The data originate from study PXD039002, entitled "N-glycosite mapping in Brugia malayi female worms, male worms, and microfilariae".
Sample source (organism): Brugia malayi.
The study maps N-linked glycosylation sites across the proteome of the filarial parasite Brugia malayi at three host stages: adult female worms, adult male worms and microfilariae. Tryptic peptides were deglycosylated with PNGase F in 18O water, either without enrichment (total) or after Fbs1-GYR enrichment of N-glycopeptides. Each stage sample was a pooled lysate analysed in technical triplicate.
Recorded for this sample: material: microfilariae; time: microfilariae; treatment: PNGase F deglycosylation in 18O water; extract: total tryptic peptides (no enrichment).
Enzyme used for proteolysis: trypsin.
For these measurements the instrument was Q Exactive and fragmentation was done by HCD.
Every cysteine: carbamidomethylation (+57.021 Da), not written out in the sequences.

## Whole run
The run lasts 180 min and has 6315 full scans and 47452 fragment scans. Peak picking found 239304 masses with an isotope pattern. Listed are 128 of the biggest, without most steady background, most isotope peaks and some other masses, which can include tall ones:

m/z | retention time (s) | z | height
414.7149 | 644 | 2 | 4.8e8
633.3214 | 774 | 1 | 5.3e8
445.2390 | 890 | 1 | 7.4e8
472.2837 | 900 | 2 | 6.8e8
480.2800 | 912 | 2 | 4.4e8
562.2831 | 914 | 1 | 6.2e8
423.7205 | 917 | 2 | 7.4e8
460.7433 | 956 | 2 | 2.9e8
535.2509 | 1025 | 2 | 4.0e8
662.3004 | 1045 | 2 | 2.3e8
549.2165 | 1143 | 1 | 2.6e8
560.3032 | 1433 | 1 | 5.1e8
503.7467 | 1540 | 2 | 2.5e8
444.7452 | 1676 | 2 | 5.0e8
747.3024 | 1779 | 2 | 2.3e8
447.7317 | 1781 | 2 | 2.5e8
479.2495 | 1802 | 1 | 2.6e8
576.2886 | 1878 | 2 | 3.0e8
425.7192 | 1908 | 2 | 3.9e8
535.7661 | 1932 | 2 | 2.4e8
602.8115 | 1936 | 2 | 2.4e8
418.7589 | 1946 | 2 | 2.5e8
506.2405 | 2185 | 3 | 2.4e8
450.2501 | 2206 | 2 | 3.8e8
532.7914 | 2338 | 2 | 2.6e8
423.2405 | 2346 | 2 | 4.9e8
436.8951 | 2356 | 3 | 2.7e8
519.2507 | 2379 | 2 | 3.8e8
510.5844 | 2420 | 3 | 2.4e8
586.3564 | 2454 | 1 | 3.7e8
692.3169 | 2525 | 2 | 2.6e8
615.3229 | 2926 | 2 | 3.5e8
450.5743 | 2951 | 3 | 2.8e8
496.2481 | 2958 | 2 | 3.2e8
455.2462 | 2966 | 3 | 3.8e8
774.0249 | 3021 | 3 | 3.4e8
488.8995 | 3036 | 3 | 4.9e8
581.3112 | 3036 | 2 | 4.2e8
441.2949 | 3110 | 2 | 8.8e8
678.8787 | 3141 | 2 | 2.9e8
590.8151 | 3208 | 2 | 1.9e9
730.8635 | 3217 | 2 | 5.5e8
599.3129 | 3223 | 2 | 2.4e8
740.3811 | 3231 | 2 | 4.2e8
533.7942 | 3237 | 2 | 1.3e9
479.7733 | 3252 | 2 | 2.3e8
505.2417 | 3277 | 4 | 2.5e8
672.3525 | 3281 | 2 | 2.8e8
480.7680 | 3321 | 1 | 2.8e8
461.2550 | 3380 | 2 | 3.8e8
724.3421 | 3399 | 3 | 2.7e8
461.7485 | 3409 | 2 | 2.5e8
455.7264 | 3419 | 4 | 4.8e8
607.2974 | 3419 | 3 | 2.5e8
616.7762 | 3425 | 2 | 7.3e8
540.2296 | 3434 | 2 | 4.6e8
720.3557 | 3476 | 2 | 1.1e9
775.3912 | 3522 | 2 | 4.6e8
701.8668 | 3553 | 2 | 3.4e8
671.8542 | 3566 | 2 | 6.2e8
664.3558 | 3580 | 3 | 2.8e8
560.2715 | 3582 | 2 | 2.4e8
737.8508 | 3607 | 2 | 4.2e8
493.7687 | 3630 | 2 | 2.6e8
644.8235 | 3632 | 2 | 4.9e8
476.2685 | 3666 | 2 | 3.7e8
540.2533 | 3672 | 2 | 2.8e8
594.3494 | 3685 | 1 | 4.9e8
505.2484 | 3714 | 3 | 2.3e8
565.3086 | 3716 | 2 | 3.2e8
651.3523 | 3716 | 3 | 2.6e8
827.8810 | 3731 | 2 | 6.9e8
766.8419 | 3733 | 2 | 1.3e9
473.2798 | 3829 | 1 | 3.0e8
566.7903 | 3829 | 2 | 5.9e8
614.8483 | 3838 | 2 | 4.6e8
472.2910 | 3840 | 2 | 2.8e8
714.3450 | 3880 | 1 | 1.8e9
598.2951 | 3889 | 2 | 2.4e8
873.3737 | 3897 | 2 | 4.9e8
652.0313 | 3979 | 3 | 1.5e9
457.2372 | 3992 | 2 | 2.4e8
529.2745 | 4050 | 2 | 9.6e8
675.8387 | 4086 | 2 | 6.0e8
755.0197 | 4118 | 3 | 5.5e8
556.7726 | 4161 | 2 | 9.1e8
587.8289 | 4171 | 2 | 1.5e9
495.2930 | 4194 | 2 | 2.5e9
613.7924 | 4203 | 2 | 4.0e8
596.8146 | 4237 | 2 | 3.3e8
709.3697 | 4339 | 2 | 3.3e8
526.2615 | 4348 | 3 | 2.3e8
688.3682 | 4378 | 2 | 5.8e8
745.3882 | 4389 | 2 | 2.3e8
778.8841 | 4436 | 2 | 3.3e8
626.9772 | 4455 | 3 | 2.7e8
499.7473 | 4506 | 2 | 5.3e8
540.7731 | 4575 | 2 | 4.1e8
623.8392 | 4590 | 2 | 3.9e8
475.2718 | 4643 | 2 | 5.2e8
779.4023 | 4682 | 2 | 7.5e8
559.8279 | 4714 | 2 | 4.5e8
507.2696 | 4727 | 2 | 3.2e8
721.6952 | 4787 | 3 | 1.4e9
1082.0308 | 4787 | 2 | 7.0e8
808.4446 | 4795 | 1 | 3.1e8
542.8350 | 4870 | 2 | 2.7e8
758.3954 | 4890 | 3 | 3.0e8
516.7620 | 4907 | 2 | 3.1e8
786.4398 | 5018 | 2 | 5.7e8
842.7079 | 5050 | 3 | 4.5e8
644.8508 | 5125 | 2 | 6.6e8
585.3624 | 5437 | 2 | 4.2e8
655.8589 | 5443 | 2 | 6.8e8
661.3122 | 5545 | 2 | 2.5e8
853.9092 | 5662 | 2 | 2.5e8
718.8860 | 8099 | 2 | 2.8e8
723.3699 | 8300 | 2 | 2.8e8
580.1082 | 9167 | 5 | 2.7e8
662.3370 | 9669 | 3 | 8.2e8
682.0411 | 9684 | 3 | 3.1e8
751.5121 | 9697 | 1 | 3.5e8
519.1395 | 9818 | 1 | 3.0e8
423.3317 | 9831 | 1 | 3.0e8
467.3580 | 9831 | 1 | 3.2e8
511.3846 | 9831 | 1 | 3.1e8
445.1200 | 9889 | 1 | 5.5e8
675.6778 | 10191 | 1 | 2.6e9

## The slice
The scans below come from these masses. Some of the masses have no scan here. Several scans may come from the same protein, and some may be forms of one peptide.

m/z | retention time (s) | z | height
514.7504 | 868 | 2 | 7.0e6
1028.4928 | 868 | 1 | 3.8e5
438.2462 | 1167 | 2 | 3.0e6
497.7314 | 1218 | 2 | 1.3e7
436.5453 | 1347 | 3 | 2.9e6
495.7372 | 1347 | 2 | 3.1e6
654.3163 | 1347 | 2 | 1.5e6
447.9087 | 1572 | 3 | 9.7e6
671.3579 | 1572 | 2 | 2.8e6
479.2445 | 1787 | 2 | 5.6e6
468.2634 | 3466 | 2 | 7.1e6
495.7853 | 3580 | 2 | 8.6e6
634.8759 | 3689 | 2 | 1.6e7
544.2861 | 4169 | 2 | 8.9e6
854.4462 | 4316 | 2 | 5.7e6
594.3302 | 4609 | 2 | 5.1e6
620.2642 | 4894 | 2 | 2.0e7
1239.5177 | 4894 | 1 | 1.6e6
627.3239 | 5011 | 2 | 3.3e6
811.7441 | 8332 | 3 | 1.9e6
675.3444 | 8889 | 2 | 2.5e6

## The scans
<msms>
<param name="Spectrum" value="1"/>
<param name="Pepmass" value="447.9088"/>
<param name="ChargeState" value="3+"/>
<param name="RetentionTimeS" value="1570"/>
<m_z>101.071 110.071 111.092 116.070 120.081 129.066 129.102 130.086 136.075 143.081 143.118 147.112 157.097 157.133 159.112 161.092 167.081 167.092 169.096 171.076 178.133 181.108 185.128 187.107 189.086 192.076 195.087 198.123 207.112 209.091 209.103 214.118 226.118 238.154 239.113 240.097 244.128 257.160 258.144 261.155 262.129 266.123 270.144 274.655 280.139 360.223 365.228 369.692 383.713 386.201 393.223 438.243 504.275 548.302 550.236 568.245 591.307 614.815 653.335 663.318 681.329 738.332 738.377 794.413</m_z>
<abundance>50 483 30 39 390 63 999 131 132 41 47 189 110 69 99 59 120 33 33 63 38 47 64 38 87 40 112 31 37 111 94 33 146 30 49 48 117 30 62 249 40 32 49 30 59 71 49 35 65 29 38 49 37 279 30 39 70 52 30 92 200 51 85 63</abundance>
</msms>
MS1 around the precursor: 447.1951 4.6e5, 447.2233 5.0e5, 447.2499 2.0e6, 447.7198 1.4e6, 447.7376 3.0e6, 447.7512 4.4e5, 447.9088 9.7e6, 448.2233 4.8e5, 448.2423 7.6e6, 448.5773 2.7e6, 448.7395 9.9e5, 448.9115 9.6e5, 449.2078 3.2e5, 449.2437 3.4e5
Suggested sequence: IAAHGSSGITSVNK
Estimated confidence: 0.99
Alternatives: none found
Protein: Sigma non-opioid intracellular receptor 1 (Bm6239, A0A0I9R306)
Annotated peaks: 129.102 y1-H2O | 110.071 Imm-H | 548.302 y5 | 261.155 y2 | 681.329 b8 | 147.112 y1 | 130.086 y1-NH3 | 244.128 y2-NH3 | 663.318 b8-H2O | 360.223 y3 | 157.133 a2 | 185.128 b2 | 794.413 b9 | 258.144 int. SGI | 280.139 int. AAH | 614.815 y13++ | 365.228 a4 | 393.223 b4 | 266.123 int. AHG | 274.655 y5++ | 653.335 a8 | 238.154 b3-H2O

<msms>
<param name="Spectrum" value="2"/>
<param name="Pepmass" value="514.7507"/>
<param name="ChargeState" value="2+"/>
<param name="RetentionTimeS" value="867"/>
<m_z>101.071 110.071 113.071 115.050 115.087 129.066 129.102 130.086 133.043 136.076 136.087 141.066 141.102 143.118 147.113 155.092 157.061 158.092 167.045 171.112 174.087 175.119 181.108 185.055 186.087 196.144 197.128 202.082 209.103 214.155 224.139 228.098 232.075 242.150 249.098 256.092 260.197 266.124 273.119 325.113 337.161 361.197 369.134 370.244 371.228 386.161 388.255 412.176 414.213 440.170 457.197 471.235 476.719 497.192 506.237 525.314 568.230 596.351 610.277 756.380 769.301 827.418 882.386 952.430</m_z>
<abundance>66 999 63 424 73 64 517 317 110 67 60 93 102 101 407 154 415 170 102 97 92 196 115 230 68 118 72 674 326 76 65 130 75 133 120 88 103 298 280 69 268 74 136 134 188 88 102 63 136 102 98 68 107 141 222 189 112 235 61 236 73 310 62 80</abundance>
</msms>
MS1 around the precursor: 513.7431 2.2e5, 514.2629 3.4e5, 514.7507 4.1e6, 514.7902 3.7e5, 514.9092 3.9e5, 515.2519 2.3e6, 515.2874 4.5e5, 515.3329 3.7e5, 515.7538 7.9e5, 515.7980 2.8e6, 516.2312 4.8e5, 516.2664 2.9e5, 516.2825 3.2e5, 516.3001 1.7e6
Suggested sequence: SNACAHQIK
Estimated confidence: 0.99
Alternatives: none found
Protein: Sigma non-opioid intracellular receptor 1 (Bm6239, A0A0I9R306)
Annotated peaks: 110.071 Imm-H | 202.082 b2 | 129.102 y1-H2O | 147.113 y1 | 209.103 int. AH | 130.086 y1-NH3 | 827.418 y7 | 266.124 int. HQ | 273.119 b3 | 337.161 int. AHQ | 756.380 y6 | 596.351 y5 | 185.055 b2-NH3 | 506.237 parent-NH3++ | 525.314 y4 | 371.228 y3-NH3 | 158.092 int. NA-CO | 497.192 int. CAHQ | 369.134 int. CAH | 414.213 y7++ | 370.244 y3-H2O | 242.150 int. QI | 181.108 int. AH-CO | 133.043 Imm-C(cam) | 260.197 y2 | 440.170 int. ACAH | 388.255 y3 | 174.087 a2 | 256.092 b3-NH3 | 214.155 int. QI-CO | 232.075 int. AC | 769.301 b7 | 186.087 int. NA | 471.235 y8++ | 101.071 Imm-Q | 882.386 b8

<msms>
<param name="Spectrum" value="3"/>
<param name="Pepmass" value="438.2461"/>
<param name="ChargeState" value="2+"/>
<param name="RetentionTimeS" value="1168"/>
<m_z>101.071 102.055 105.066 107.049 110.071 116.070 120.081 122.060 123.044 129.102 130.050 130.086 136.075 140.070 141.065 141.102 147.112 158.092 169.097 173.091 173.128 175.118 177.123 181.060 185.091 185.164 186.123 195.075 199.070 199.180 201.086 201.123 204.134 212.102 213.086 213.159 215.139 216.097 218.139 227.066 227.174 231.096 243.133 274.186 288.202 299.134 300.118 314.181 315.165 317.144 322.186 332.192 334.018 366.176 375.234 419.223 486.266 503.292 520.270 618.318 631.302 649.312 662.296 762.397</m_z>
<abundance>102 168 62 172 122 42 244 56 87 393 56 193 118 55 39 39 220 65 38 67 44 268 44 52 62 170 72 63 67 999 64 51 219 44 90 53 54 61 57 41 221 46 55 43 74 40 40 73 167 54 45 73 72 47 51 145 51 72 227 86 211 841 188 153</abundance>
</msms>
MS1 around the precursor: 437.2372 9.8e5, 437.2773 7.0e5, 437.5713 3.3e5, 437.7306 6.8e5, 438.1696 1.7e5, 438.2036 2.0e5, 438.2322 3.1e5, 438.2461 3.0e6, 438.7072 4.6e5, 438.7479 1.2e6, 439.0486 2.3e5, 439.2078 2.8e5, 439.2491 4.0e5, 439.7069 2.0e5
Suggested sequence: LIETSQGK
Estimated confidence: 0.99
Alternatives: none found
Protein: Bm7154, isoform b (Bma-clp-1.2, A0A0K0JR49)
Annotated peaks: 199.180 a2 | 649.312 y6 | 129.102 y1-H2O | 520.270 y5 | 227.174 b2 | 147.112 y1 | 204.134 y2 | 631.302 y6-H2O | 130.086 y1-NH3 | 102.055 Imm-E | 315.165 y3-NH3 | 762.397 y7 | 419.223 y4 | 101.071 Imm-Q | 213.086 int. ET-H2O | 332.192 y3 | 314.181 y3-H2O | 186.123 y2-H2O | 216.097 int. SQ | 243.133 int. IE | 215.139 int. IE-CO | 317.144 int. TSQ | 231.096 int. ET | 299.134 int. TSQ-H2O

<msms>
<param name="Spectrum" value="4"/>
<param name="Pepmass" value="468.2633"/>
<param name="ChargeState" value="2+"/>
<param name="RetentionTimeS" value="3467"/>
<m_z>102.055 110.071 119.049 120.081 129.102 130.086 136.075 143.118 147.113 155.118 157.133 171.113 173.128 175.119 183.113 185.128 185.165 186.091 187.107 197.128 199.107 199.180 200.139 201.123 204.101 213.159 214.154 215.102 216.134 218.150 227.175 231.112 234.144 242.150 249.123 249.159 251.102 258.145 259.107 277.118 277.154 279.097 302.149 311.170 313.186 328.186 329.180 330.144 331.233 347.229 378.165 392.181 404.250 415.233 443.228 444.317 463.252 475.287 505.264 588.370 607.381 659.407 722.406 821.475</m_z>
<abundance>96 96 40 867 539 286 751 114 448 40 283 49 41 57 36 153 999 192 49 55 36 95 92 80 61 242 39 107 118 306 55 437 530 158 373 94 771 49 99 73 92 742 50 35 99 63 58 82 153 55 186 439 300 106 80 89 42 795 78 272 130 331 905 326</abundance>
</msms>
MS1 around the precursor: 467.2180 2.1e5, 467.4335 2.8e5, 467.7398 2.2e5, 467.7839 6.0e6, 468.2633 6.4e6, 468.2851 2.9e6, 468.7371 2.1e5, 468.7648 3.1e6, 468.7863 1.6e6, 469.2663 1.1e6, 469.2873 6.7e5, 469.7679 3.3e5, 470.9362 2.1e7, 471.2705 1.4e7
Suggested sequence: EFAIAGISK
Estimated confidence: 0.99
Alternatives: none found
Protein: PAZ domain containing protein (Bm4557, A0A7I4KHG5)
Annotated peaks: 120.081 Imm-F | 475.287 y5 | 129.102 y1-H2O | 234.144 y2 | 147.113 y1 | 249.123 a2 | 659.407 y7 | 404.250 y4 | 130.086 y1-NH3 | 588.370 y6 | 242.150 int. IAG | 216.134 y2-H2O | 313.186 int. AIAG | 259.107 b2-H2O | 102.055 a1 | 330.144 b3-H2O | 443.228 b4-H2O | 277.118 b2 | 329.180 int. AGIS | 347.229 y3 | 258.145 int. GIS
Likely co-fragmented peptide: IVDYLIAK, charge 2, m/z 467.78; its peaks: 213.159 b2 | 218.150 y2 | 328.186 b3 | 331.233 y3 | 444.317 y4 | 607.381 y5 | 722.406 y6 | 821.475 y7

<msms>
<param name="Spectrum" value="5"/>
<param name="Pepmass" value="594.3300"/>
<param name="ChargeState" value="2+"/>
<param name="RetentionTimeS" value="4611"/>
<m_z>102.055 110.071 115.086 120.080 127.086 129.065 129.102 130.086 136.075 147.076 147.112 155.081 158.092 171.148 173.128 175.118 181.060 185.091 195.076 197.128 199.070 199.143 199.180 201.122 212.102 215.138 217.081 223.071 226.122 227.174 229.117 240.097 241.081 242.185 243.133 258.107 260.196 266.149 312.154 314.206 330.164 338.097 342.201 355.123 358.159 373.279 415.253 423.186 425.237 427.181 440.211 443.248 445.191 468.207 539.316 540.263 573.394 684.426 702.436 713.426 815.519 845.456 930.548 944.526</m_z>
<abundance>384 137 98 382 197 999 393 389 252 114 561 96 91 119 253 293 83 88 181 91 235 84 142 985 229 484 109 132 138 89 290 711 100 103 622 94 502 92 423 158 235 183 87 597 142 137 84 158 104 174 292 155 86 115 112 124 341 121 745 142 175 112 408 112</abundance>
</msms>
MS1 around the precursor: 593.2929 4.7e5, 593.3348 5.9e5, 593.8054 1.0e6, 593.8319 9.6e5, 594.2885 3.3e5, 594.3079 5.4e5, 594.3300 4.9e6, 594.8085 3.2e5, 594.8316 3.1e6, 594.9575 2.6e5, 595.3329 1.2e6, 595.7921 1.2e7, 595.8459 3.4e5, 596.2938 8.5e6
Suggested sequence: EQDIESLIIK
Estimated confidence: 0.99
Alternatives: none found
Protein: PAZ domain containing protein (Bm4557, A0A7I4KHG5)
Annotated peaks: 702.436 y6 | 240.097 b2-H2O | 355.123 b3-H2O | 147.112 y1 | 260.196 y2 | 312.154 int. IES-H2O | 930.548 y8 | 129.102 y1-H2O | 130.086 y1-NH3 | 102.055 a1 | 573.394 y5 | 330.164 int. IES | 815.519 y7 | 314.206 int. SLI | 443.248 int. IESL | 358.159 int. DIE | 373.279 y3 | 684.426 y6-H2O | 468.207 b4-H2O | 242.185 y2-H2O | 241.081 b2-NH3 | 258.107 b2 | 445.191 int. DIES

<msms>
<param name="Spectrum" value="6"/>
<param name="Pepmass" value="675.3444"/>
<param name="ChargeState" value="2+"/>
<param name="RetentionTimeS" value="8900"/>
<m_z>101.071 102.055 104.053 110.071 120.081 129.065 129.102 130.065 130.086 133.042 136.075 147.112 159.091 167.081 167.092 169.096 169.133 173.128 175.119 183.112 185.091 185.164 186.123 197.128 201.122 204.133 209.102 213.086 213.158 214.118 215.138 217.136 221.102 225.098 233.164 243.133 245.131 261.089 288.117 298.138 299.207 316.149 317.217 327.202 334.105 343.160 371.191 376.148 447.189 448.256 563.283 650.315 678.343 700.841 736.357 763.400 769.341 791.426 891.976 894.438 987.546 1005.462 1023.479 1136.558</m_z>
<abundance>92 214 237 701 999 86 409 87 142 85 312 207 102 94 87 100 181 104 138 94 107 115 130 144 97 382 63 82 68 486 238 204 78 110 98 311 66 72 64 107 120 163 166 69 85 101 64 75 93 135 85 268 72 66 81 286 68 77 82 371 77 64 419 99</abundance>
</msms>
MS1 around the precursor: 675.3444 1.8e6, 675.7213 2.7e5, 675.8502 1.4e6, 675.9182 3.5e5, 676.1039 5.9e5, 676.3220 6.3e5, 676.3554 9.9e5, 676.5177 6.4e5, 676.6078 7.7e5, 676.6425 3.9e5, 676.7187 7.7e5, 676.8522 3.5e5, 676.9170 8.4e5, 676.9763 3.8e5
Suggested sequence: GGVIEMLSDMIGK
Estimated confidence: 0.99
Alternatives: none found
Protein: Bm7154, isoform b (Bma-clp-1.2, A0A0K0JR49)
Annotated peaks: 214.118 b3 | 1023.479 y9 | 129.102 y1-H2O | 204.133 y2 | 894.438 y8 | 763.400 y7 | 650.315 y6 | 104.053 Imm-M | 102.055 Imm-E | 147.112 y1 | 317.217 y3 | 316.149 int. LSD | 130.086 y1-NH3 | 448.256 y4 | 186.123 a3 | 299.207 y3-H2O | 298.138 int. LSD-H2O | 1136.558 y10 | 447.189 int. MLSD | 563.283 y5 | 334.105 int. SDM | 327.202 b4 | 1005.462 y9-H2O

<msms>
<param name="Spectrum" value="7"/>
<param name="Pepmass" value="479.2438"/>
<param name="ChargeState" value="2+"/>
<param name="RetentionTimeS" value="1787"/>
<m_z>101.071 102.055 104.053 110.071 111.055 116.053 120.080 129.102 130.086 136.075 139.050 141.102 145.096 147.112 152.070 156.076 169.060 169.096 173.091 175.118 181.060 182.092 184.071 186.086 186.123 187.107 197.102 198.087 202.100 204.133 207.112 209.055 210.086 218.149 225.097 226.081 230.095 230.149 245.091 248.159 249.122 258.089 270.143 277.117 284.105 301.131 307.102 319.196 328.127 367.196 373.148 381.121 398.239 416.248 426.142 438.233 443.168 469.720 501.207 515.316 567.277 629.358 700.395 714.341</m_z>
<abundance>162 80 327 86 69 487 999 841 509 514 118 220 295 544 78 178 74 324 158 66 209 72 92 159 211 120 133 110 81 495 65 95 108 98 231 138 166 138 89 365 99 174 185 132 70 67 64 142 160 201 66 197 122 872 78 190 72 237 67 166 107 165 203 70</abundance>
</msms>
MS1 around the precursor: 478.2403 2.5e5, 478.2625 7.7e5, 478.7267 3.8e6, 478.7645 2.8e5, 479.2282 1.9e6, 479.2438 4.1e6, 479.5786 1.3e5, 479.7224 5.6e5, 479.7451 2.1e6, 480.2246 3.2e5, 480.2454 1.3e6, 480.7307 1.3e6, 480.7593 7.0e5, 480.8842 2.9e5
Suggested sequence: unknown

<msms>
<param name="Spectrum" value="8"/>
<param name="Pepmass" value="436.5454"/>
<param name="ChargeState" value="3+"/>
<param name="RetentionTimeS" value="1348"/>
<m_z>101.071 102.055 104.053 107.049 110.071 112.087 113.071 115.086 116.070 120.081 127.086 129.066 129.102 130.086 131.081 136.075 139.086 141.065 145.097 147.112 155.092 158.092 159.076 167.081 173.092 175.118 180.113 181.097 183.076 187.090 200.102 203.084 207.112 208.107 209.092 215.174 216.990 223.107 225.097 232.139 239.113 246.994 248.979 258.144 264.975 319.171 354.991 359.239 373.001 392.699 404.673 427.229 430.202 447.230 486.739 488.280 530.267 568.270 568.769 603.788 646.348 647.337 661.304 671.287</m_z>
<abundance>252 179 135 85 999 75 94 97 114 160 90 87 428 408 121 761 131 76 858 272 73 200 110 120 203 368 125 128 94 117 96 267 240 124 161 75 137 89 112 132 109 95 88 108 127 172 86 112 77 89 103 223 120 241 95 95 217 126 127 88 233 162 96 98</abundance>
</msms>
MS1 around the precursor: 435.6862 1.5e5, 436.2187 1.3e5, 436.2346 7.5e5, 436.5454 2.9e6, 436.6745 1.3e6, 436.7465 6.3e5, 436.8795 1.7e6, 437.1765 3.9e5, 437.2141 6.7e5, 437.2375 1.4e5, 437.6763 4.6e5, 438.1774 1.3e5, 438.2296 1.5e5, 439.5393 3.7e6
Suggested sequence: TAYSTHSGNLEK
Estimated confidence: 0.99
Alternatives: none found
Protein: Sigma non-opioid intracellular receptor 1 (Bm6239, A0A0I9R306)
Annotated peaks: 110.071 Imm-H | 145.097 a2 | 136.075 Imm-Y | 129.102 y1-H2O | 130.086 y1-NH3 | 147.112 y1 | 173.092 b2 | 102.055 Imm-E | 647.337 y6 | 568.769 y10++ isotope | 568.270 y10++ | 258.144 y2-H2O | 486.739 y9++ | 392.699 y7++ | 603.788 y11++

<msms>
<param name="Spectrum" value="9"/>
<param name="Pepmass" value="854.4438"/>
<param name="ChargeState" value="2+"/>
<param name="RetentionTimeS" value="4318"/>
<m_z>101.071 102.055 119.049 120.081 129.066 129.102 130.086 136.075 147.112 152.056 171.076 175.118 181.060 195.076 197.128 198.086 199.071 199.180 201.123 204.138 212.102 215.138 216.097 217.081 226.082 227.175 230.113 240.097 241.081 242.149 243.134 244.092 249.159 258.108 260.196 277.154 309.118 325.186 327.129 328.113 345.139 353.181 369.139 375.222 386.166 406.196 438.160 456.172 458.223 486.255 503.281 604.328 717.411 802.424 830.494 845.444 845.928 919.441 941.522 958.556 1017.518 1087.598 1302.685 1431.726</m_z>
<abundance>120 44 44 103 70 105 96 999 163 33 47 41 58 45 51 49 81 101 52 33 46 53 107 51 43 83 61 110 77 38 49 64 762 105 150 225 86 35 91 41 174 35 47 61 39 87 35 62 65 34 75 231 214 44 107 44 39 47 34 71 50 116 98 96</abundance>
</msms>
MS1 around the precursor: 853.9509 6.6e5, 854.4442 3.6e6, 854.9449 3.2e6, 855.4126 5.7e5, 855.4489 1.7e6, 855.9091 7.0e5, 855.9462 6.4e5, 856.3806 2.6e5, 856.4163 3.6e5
Suggested sequence: YIESQEQILTQDLK
Estimated confidence: 0.99
Alternatives: none found
Protein: PAZ domain containing protein (Bm4557, A0A7I4KHG5)
Annotated peaks: 136.075 Imm-Y | 249.159 a2 | 604.328 y5 | 277.154 b2 | 717.411 y6 | 345.139 int. ESQ | 147.112 y1 | 260.196 y2 | 101.071 Imm-Q | 1087.598 y9 | 240.097 int. QE-H2O | 830.494 y7 | 216.097 int. SQ | 258.108 int. QE | 129.102 y1-H2O | 199.180 int. IL-CO | 1302.685 y11 | 130.086 y1-NH3 | 1431.726 y12 | 327.129 int. ESQ-H2O | 406.196 b3 | 227.175 int. IL | 199.071 int. ES-H2O | 503.281 y4 | 958.556 y8 | 458.223 int. IESQ | 244.092 int. QD | 230.113 int. TQ | 375.222 y3 | 215.138 int. LT | 197.128 int. LT-H2O | 217.081 int. ES | 243.134 int. IE | 198.086 int. SQ-H2O | 212.102 int. TQ-H2O | 845.444 parent-H2O++ | 102.055 Imm-E | 845.928 parent-NH3++ | 386.166 int. QEQ | 242.149 int. QI | 941.522 y8-NH3 | 486.255 y4-NH3

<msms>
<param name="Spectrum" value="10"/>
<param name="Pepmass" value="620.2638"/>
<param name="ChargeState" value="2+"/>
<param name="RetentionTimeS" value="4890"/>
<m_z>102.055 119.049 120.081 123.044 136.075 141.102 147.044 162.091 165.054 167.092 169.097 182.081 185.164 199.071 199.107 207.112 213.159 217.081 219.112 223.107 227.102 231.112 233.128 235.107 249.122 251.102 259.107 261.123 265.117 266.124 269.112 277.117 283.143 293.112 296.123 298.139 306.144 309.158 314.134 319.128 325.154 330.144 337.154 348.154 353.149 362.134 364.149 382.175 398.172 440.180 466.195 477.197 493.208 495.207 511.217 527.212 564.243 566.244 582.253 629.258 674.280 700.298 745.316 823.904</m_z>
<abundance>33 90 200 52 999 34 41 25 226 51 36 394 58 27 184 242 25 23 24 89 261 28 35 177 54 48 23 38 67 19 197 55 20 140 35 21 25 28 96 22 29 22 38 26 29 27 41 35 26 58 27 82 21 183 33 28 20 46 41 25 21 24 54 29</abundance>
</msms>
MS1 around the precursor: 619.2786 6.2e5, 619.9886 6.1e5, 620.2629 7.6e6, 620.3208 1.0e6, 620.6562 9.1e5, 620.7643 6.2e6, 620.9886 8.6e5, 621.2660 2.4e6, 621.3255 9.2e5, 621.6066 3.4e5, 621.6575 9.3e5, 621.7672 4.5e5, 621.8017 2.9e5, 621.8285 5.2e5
Suggested sequence: YAYEFAPESY
Estimated confidence: 0.99
Alternatives: none found
Protein: Sigma non-opioid intracellular receptor 1 (Bm6239, A0A0I9R306)
Annotated peaks: 136.075 Imm-Y | 182.081 y1 | 227.102 int. PE | 207.112 a2 | 120.081 Imm-F | 269.112 y2 | 199.107 int. PE-CO | 495.207 y4 | 235.107 b2 | 293.112 int. YE | 314.134 int. PES | 477.197 y4-H2O | 265.117 int. YE-CO | 440.180 int. YEF | 277.117 int. EF | 745.316 b6 | 249.122 int. EF-CO | 251.102 y2-H2O | 566.244 y5 | 364.149 int. AYE | 169.097 int. AP | 296.123 int. PES-H2O | 141.102 int. AP-CO | 102.055 Imm-E | 511.217 int. AYEF | 527.212 b4 | 199.071 int. ES-H2O | 348.154 int. EFA | 398.172 b3 | 219.112 int. FA | 217.081 int. ES | 259.107 int. EF-H2O | 330.144 int. EFA-H2O | 298.139 int. APE | 674.280 b5

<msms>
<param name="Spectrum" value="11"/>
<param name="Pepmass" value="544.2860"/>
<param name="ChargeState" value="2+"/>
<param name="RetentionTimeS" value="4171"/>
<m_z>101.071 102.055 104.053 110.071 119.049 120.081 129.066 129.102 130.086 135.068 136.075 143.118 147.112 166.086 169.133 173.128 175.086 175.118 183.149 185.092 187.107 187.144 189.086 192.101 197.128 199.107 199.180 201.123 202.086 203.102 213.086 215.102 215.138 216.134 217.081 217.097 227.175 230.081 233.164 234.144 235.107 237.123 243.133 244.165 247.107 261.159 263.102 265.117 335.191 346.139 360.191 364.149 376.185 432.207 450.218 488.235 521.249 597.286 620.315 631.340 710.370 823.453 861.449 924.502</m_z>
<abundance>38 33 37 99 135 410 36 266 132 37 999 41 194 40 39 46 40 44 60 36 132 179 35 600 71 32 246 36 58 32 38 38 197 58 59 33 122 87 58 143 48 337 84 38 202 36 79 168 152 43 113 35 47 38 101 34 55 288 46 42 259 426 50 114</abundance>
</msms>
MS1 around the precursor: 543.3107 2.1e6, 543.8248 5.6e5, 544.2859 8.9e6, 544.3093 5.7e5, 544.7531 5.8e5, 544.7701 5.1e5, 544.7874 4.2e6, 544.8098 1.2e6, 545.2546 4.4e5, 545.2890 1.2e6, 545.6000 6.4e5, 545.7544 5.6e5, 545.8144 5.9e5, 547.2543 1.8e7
Suggested sequence: YTLLFDTSK
Estimated confidence: 0.99
Alternatives: none found
Protein: PAZ domain containing protein (Bm4557, A0A7I4KHG5)
Annotated peaks: 136.075 Imm-Y | 823.453 y7 | 120.081 Imm-F | 237.123 a2 | 597.286 y5 | 129.102 y1-H2O | 710.370 y6 | 199.180 int. LL-CO | 247.107 b2-H2O | 215.138 int. TL | 147.112 y1 | 187.144 int. TL-CO | 265.117 b2 | 335.191 y3 | 234.144 y2 | 130.086 y1-NH3 | 227.175 int. LL | 924.502 y8 | 360.191 b3-H2O | 450.218 y4 | 263.102 int. FD | 197.128 int. TL-H2O | 217.081 int. DT | 233.164 int. LF-CO | 216.134 y2-H2O | 235.107 int. FD-CO | 376.185 int. LFD | 346.139 int. FDT-H2O | 432.207 y4-H2O | 261.159 int. LF | 189.086 int. TS | 364.149 int. FDT | 217.097 y4-NH3++

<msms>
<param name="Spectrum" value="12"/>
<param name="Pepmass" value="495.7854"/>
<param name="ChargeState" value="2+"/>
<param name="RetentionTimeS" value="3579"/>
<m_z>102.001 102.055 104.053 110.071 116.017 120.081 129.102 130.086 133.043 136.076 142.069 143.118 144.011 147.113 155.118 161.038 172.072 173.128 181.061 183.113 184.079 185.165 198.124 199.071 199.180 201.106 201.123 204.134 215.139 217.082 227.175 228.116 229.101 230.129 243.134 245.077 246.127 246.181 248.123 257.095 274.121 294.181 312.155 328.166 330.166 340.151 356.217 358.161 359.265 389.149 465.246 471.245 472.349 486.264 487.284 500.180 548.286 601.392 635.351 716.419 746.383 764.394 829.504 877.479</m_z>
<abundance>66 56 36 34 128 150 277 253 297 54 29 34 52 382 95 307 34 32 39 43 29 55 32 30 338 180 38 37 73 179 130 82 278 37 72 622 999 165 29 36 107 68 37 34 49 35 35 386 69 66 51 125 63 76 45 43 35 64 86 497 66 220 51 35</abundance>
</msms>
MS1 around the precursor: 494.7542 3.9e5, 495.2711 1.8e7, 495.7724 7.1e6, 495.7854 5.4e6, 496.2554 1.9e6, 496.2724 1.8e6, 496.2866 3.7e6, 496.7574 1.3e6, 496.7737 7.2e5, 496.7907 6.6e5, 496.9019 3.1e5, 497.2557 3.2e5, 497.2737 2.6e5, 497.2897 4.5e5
Suggested sequence: IIEGLGNFK
Estimated confidence: 0.99
Alternatives: none found
Protein: PAZ domain containing protein (Bm4557, A0A7I4KHG5)
Annotated peaks: 147.113 y1 | 199.180 a2 | 129.102 y1-H2O | 130.086 y1-NH3 | 764.394 y7 | 120.081 Imm-F | 227.175 b2 | 635.351 y6 | 294.181 y2 | 746.383 y7-H2O | 102.055 Imm-E | 465.246 y4 | 356.217 b3 | 877.479 y8
Likely co-fragmented peptide: CIDELLVK, charge 2, m/z 495.27; its peaks: 246.181 y2 | 274.121 b2 | 359.265 y3 | 389.149 b3 | 472.349 y4 | 601.392 y5 | 716.419 y6 | 829.504 y7

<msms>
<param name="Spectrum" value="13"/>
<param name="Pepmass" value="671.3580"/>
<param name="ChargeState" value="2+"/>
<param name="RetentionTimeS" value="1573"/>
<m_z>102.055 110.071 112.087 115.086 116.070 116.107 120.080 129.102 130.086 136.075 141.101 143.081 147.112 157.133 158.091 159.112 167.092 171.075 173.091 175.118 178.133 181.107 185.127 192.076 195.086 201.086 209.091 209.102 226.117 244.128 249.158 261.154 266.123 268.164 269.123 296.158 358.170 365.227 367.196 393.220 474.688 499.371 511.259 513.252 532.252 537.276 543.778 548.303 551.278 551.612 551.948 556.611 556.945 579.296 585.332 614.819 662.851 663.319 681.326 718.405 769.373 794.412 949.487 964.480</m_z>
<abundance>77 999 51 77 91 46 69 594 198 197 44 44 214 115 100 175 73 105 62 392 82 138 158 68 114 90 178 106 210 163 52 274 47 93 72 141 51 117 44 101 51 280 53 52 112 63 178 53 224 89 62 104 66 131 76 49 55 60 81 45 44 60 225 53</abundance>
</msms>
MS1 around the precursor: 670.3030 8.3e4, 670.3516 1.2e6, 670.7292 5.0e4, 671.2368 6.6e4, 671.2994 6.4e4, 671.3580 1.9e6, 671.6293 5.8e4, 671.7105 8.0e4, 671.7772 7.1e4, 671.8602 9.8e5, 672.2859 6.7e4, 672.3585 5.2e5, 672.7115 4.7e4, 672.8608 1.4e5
Same neutral mass as scan 1, in a different charge state and at about the same time. The peaks in common include that scan's b2, b4, b8, b9, y1, y2, y5 and y13++.
Suggested sequence: IAAHGSSGITSVNK
Estimated confidence: 0.99
Alternatives: none found
Protein: Sigma non-opioid intracellular receptor 1 (Bm6239, A0A0I9R306)
Annotated peaks: 110.071 Imm-H | 129.102 y1-H2O | 261.154 y2 | 949.487 y10 | 147.112 y1 | 130.086 y1-NH3 | 543.778 y11++ | 244.128 y2-NH3 | 185.127 b2 | 579.296 y12++ | 365.227 a4 | 157.133 a2 | 393.220 b4 | 681.326 b8 | 537.276 b6 | 663.319 b8-H2O | 794.412 b9 | 964.480 b11-H2O | 548.303 y5 | 614.819 y13++ | 266.123 int. AHG | 718.405 y7

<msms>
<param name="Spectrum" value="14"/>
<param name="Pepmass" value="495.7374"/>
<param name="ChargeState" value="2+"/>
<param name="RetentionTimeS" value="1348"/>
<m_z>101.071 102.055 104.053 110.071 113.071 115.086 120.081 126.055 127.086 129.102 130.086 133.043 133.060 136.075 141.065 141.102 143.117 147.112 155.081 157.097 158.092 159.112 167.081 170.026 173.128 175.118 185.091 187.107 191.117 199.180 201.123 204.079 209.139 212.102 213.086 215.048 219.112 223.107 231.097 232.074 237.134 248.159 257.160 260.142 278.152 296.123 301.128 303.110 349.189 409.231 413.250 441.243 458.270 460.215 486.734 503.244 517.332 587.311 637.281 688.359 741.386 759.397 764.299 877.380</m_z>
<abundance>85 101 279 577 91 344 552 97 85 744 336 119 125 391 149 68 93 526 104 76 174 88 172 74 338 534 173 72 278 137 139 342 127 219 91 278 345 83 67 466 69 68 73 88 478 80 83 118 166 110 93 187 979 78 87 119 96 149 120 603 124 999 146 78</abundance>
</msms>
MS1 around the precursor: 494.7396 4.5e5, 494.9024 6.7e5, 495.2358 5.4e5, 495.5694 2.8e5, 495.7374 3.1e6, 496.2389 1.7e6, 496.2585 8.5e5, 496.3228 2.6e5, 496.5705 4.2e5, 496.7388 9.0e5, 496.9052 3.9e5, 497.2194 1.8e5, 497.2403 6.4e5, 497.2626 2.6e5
Suggested sequence: ACATEPSVR
Estimated confidence: 0.99
Alternatives: none found
Protein: PAZ domain containing protein (Bm4557, A0A7I4KHG5)
Annotated peaks: 759.397 y7 | 458.270 y4 | 688.359 y6 | 175.118 y1 | 232.074 b2 | 204.079 a2 | 441.243 y4-NH3 | 158.092 y1-NH3 | 587.311 y5 | 741.386 y7-H2O | 133.043 Imm-C(cam) | 303.110 b3 | 102.055 Imm-E | 486.734 parent-H2O++ | 460.215 y8++ | 257.160 y2-NH3

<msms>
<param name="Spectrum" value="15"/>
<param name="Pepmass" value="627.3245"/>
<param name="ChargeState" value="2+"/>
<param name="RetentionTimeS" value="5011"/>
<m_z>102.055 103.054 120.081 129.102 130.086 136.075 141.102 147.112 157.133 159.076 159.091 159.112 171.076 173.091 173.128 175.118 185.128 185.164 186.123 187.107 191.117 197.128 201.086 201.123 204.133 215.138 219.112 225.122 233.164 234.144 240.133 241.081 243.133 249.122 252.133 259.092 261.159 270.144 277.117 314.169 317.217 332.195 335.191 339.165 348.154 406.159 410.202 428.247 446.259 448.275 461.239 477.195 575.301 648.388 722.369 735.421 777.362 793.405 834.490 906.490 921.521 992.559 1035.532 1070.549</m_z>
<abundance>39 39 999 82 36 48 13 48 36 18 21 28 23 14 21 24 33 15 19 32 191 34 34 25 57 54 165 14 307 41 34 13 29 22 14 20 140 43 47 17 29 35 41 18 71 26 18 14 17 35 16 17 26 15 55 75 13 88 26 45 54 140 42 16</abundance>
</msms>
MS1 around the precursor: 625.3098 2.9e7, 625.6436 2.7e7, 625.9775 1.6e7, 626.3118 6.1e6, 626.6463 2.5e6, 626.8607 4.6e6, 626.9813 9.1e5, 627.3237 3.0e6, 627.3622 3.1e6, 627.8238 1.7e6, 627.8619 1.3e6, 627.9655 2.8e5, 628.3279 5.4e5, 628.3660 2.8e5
Suggested sequence: FAELAFEEIGK
Estimated confidence: 0.99
Alternatives: none found
Protein: GDP-mannose 4,6-dehydratase (Bm1_36340, A0A0K0J7Z8)
Annotated peaks: 120.081 Imm-F | 191.117 a2 | 219.112 b2 | 793.405 y7 | 129.102 y1-H2O | 348.154 b3 | 204.133 y2 | 722.369 y6 | 215.138 int. EL-CO | 147.112 y1 | 277.117 int. FE | 906.490 y8 | 1035.532 y9 | 102.055 Imm-E | 130.086 y1-NH3 | 157.133 int. LA-CO | 201.086 int. AE | 185.128 int. LA | 187.107 y2-NH3 | 243.133 int. EL | 317.217 y3 | 575.301 y5 | 406.159 int. FEE | 249.122 int. FE-CO | 259.092 int. EE | 186.123 y2-H2O | 446.259 y4 | 477.195 int. AFEE | 314.169 int. AEL | 461.239 b4 | 225.122 int. EL-H2O | 428.247 y4-H2O | 173.091 int. AE-CO | 241.081 int. EE-H2O
Likely co-fragmented peptide: FLASVSTVLTSK, charge 2, m/z 626.86; its peaks: 234.144 y2 | 261.159 b2 | 332.195 b3 | 335.191 y3 | 448.275 y4 | 648.388 y6 | 735.421 y7 | 834.490 y8 | 921.521 y9 | 992.559 y10

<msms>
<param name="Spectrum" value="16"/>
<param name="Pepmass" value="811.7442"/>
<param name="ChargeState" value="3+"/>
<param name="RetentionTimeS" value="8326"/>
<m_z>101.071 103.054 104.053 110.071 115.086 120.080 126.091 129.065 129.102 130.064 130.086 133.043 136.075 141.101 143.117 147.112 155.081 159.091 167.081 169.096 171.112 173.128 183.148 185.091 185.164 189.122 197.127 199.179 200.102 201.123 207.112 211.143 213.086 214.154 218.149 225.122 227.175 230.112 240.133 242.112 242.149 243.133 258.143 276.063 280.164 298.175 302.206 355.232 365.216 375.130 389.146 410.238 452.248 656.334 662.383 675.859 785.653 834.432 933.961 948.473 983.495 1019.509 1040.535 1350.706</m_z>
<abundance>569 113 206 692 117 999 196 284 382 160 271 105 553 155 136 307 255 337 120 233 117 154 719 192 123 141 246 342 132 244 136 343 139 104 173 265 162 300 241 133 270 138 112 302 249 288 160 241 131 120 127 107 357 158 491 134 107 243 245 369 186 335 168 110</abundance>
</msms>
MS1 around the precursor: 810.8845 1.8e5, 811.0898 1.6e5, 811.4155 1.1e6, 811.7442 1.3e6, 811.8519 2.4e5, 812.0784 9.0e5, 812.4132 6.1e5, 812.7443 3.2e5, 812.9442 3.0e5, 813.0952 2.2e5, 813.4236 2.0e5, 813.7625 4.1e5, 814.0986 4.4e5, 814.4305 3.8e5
Suggested sequence: GAAPLSTAWLGMGSLANGDPISFAK via the M+1 peak
Estimated confidence: 0.90
Alternatives: none found
Protein: Sigma non-opioid intracellular receptor 1 (Bm6239, A0A0I9R306)
Annotated peaks: 120.080 Imm-F | 101.071 a2 | 662.383 y6 | 129.102 y1-H2O | 948.473 y9 | 452.248 y4 | 159.091 Imm-W | 1019.509 y10 | 147.112 y1 | 298.175 int. PLS | 129.065 b2 | 130.086 y1-NH3 | 280.164 int. PLS-H2O | 201.123 y2-NH3 | 834.432 y8 | 240.133 int. AAP | 104.053 Imm-M | 218.149 y2 | 656.334 int. PLSTAW | 200.102 b3 | 365.216 y3 | 258.143 int. GSL | 410.238 b5

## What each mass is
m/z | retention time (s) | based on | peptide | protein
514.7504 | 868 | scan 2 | SNACAHQIK | Sigma non-opioid intracellular receptor 1 (A0A0I9R306)
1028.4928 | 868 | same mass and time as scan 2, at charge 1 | SNACAHQIK | Sigma non-opioid intracellular receptor 1 (A0A0I9R306)
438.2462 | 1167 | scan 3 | LIETSQGK | Bma-clp-1.2
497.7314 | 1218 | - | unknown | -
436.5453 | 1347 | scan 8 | TAYSTHSGNLEK | Sigma non-opioid intracellular receptor 1 (A0A0I9R306)
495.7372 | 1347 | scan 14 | ACATEPSVR | PAZ domain containing protein (A0A7I4KHG5)
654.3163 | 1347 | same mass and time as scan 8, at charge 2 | TAYSTHSGNLEK | Sigma non-opioid intracellular receptor 1 (A0A0I9R306)
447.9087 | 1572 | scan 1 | IAAHGSSGITSVNK | Sigma non-opioid intracellular receptor 1 (A0A0I9R306)
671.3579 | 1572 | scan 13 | IAAHGSSGITSVNK | Sigma non-opioid intracellular receptor 1 (A0A0I9R306)
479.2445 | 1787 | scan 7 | unknown | -
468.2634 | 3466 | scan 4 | EFAIAGISK | PAZ domain containing protein (A0A7I4KHG5)
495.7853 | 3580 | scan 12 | IIEGLGNFK | PAZ domain containing protein (A0A7I4KHG5)
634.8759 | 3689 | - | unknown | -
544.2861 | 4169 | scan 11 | YTLLFDTSK | PAZ domain containing protein (A0A7I4KHG5)
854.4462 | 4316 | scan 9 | YIESQEQILTQDLK | PAZ domain containing protein (A0A7I4KHG5)
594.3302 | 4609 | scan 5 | EQDIESLIIK | PAZ domain containing protein (A0A7I4KHG5)
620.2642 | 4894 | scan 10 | YAYEFAPESY | Sigma non-opioid intracellular receptor 1 (A0A0I9R306)
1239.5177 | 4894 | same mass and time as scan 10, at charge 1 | YAYEFAPESY | Sigma non-opioid intracellular receptor 1 (A0A0I9R306)
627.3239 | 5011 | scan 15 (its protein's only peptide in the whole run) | FAELAFEEIGK | GDP-mannose 4,6-dehydratase (A0A0K0J7Z8) (rests on one peptide)
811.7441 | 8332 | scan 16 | GAAPLSTAWLGMGSLANGDPISFAK via the M+1 peak | Sigma non-opioid intracellular receptor 1 (A0A0I9R306)
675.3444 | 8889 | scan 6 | GGVIEMLSDMIGK | Bma-clp-1.2

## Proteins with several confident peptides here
- Scans 1, 2, 8, 10, 13 and 16: 5 peptides of Sigma non-opioid intracellular receptor 1 (Bm6239, A0A0I9R306). These scans cover residues 75-88, 161-172, 187-196, 203-227 and 233-241 of its 260 residues.
- Scans 3 and 6: 2 peptides of Bm7154, isoform b (Bma-clp-1.2, A0A0K0JR49). These scans cover residues 95-107 and 420-427 of its 682 residues.
- Scans 4, 5, 9, 11, 12 and 14: 6 peptides of PAZ domain containing protein (Bm4557, A0A7I4KHG5). These scans cover residues 262-270, 338-346, 423-431, 558-567, 592-605 and 838-846 of its 932 residues.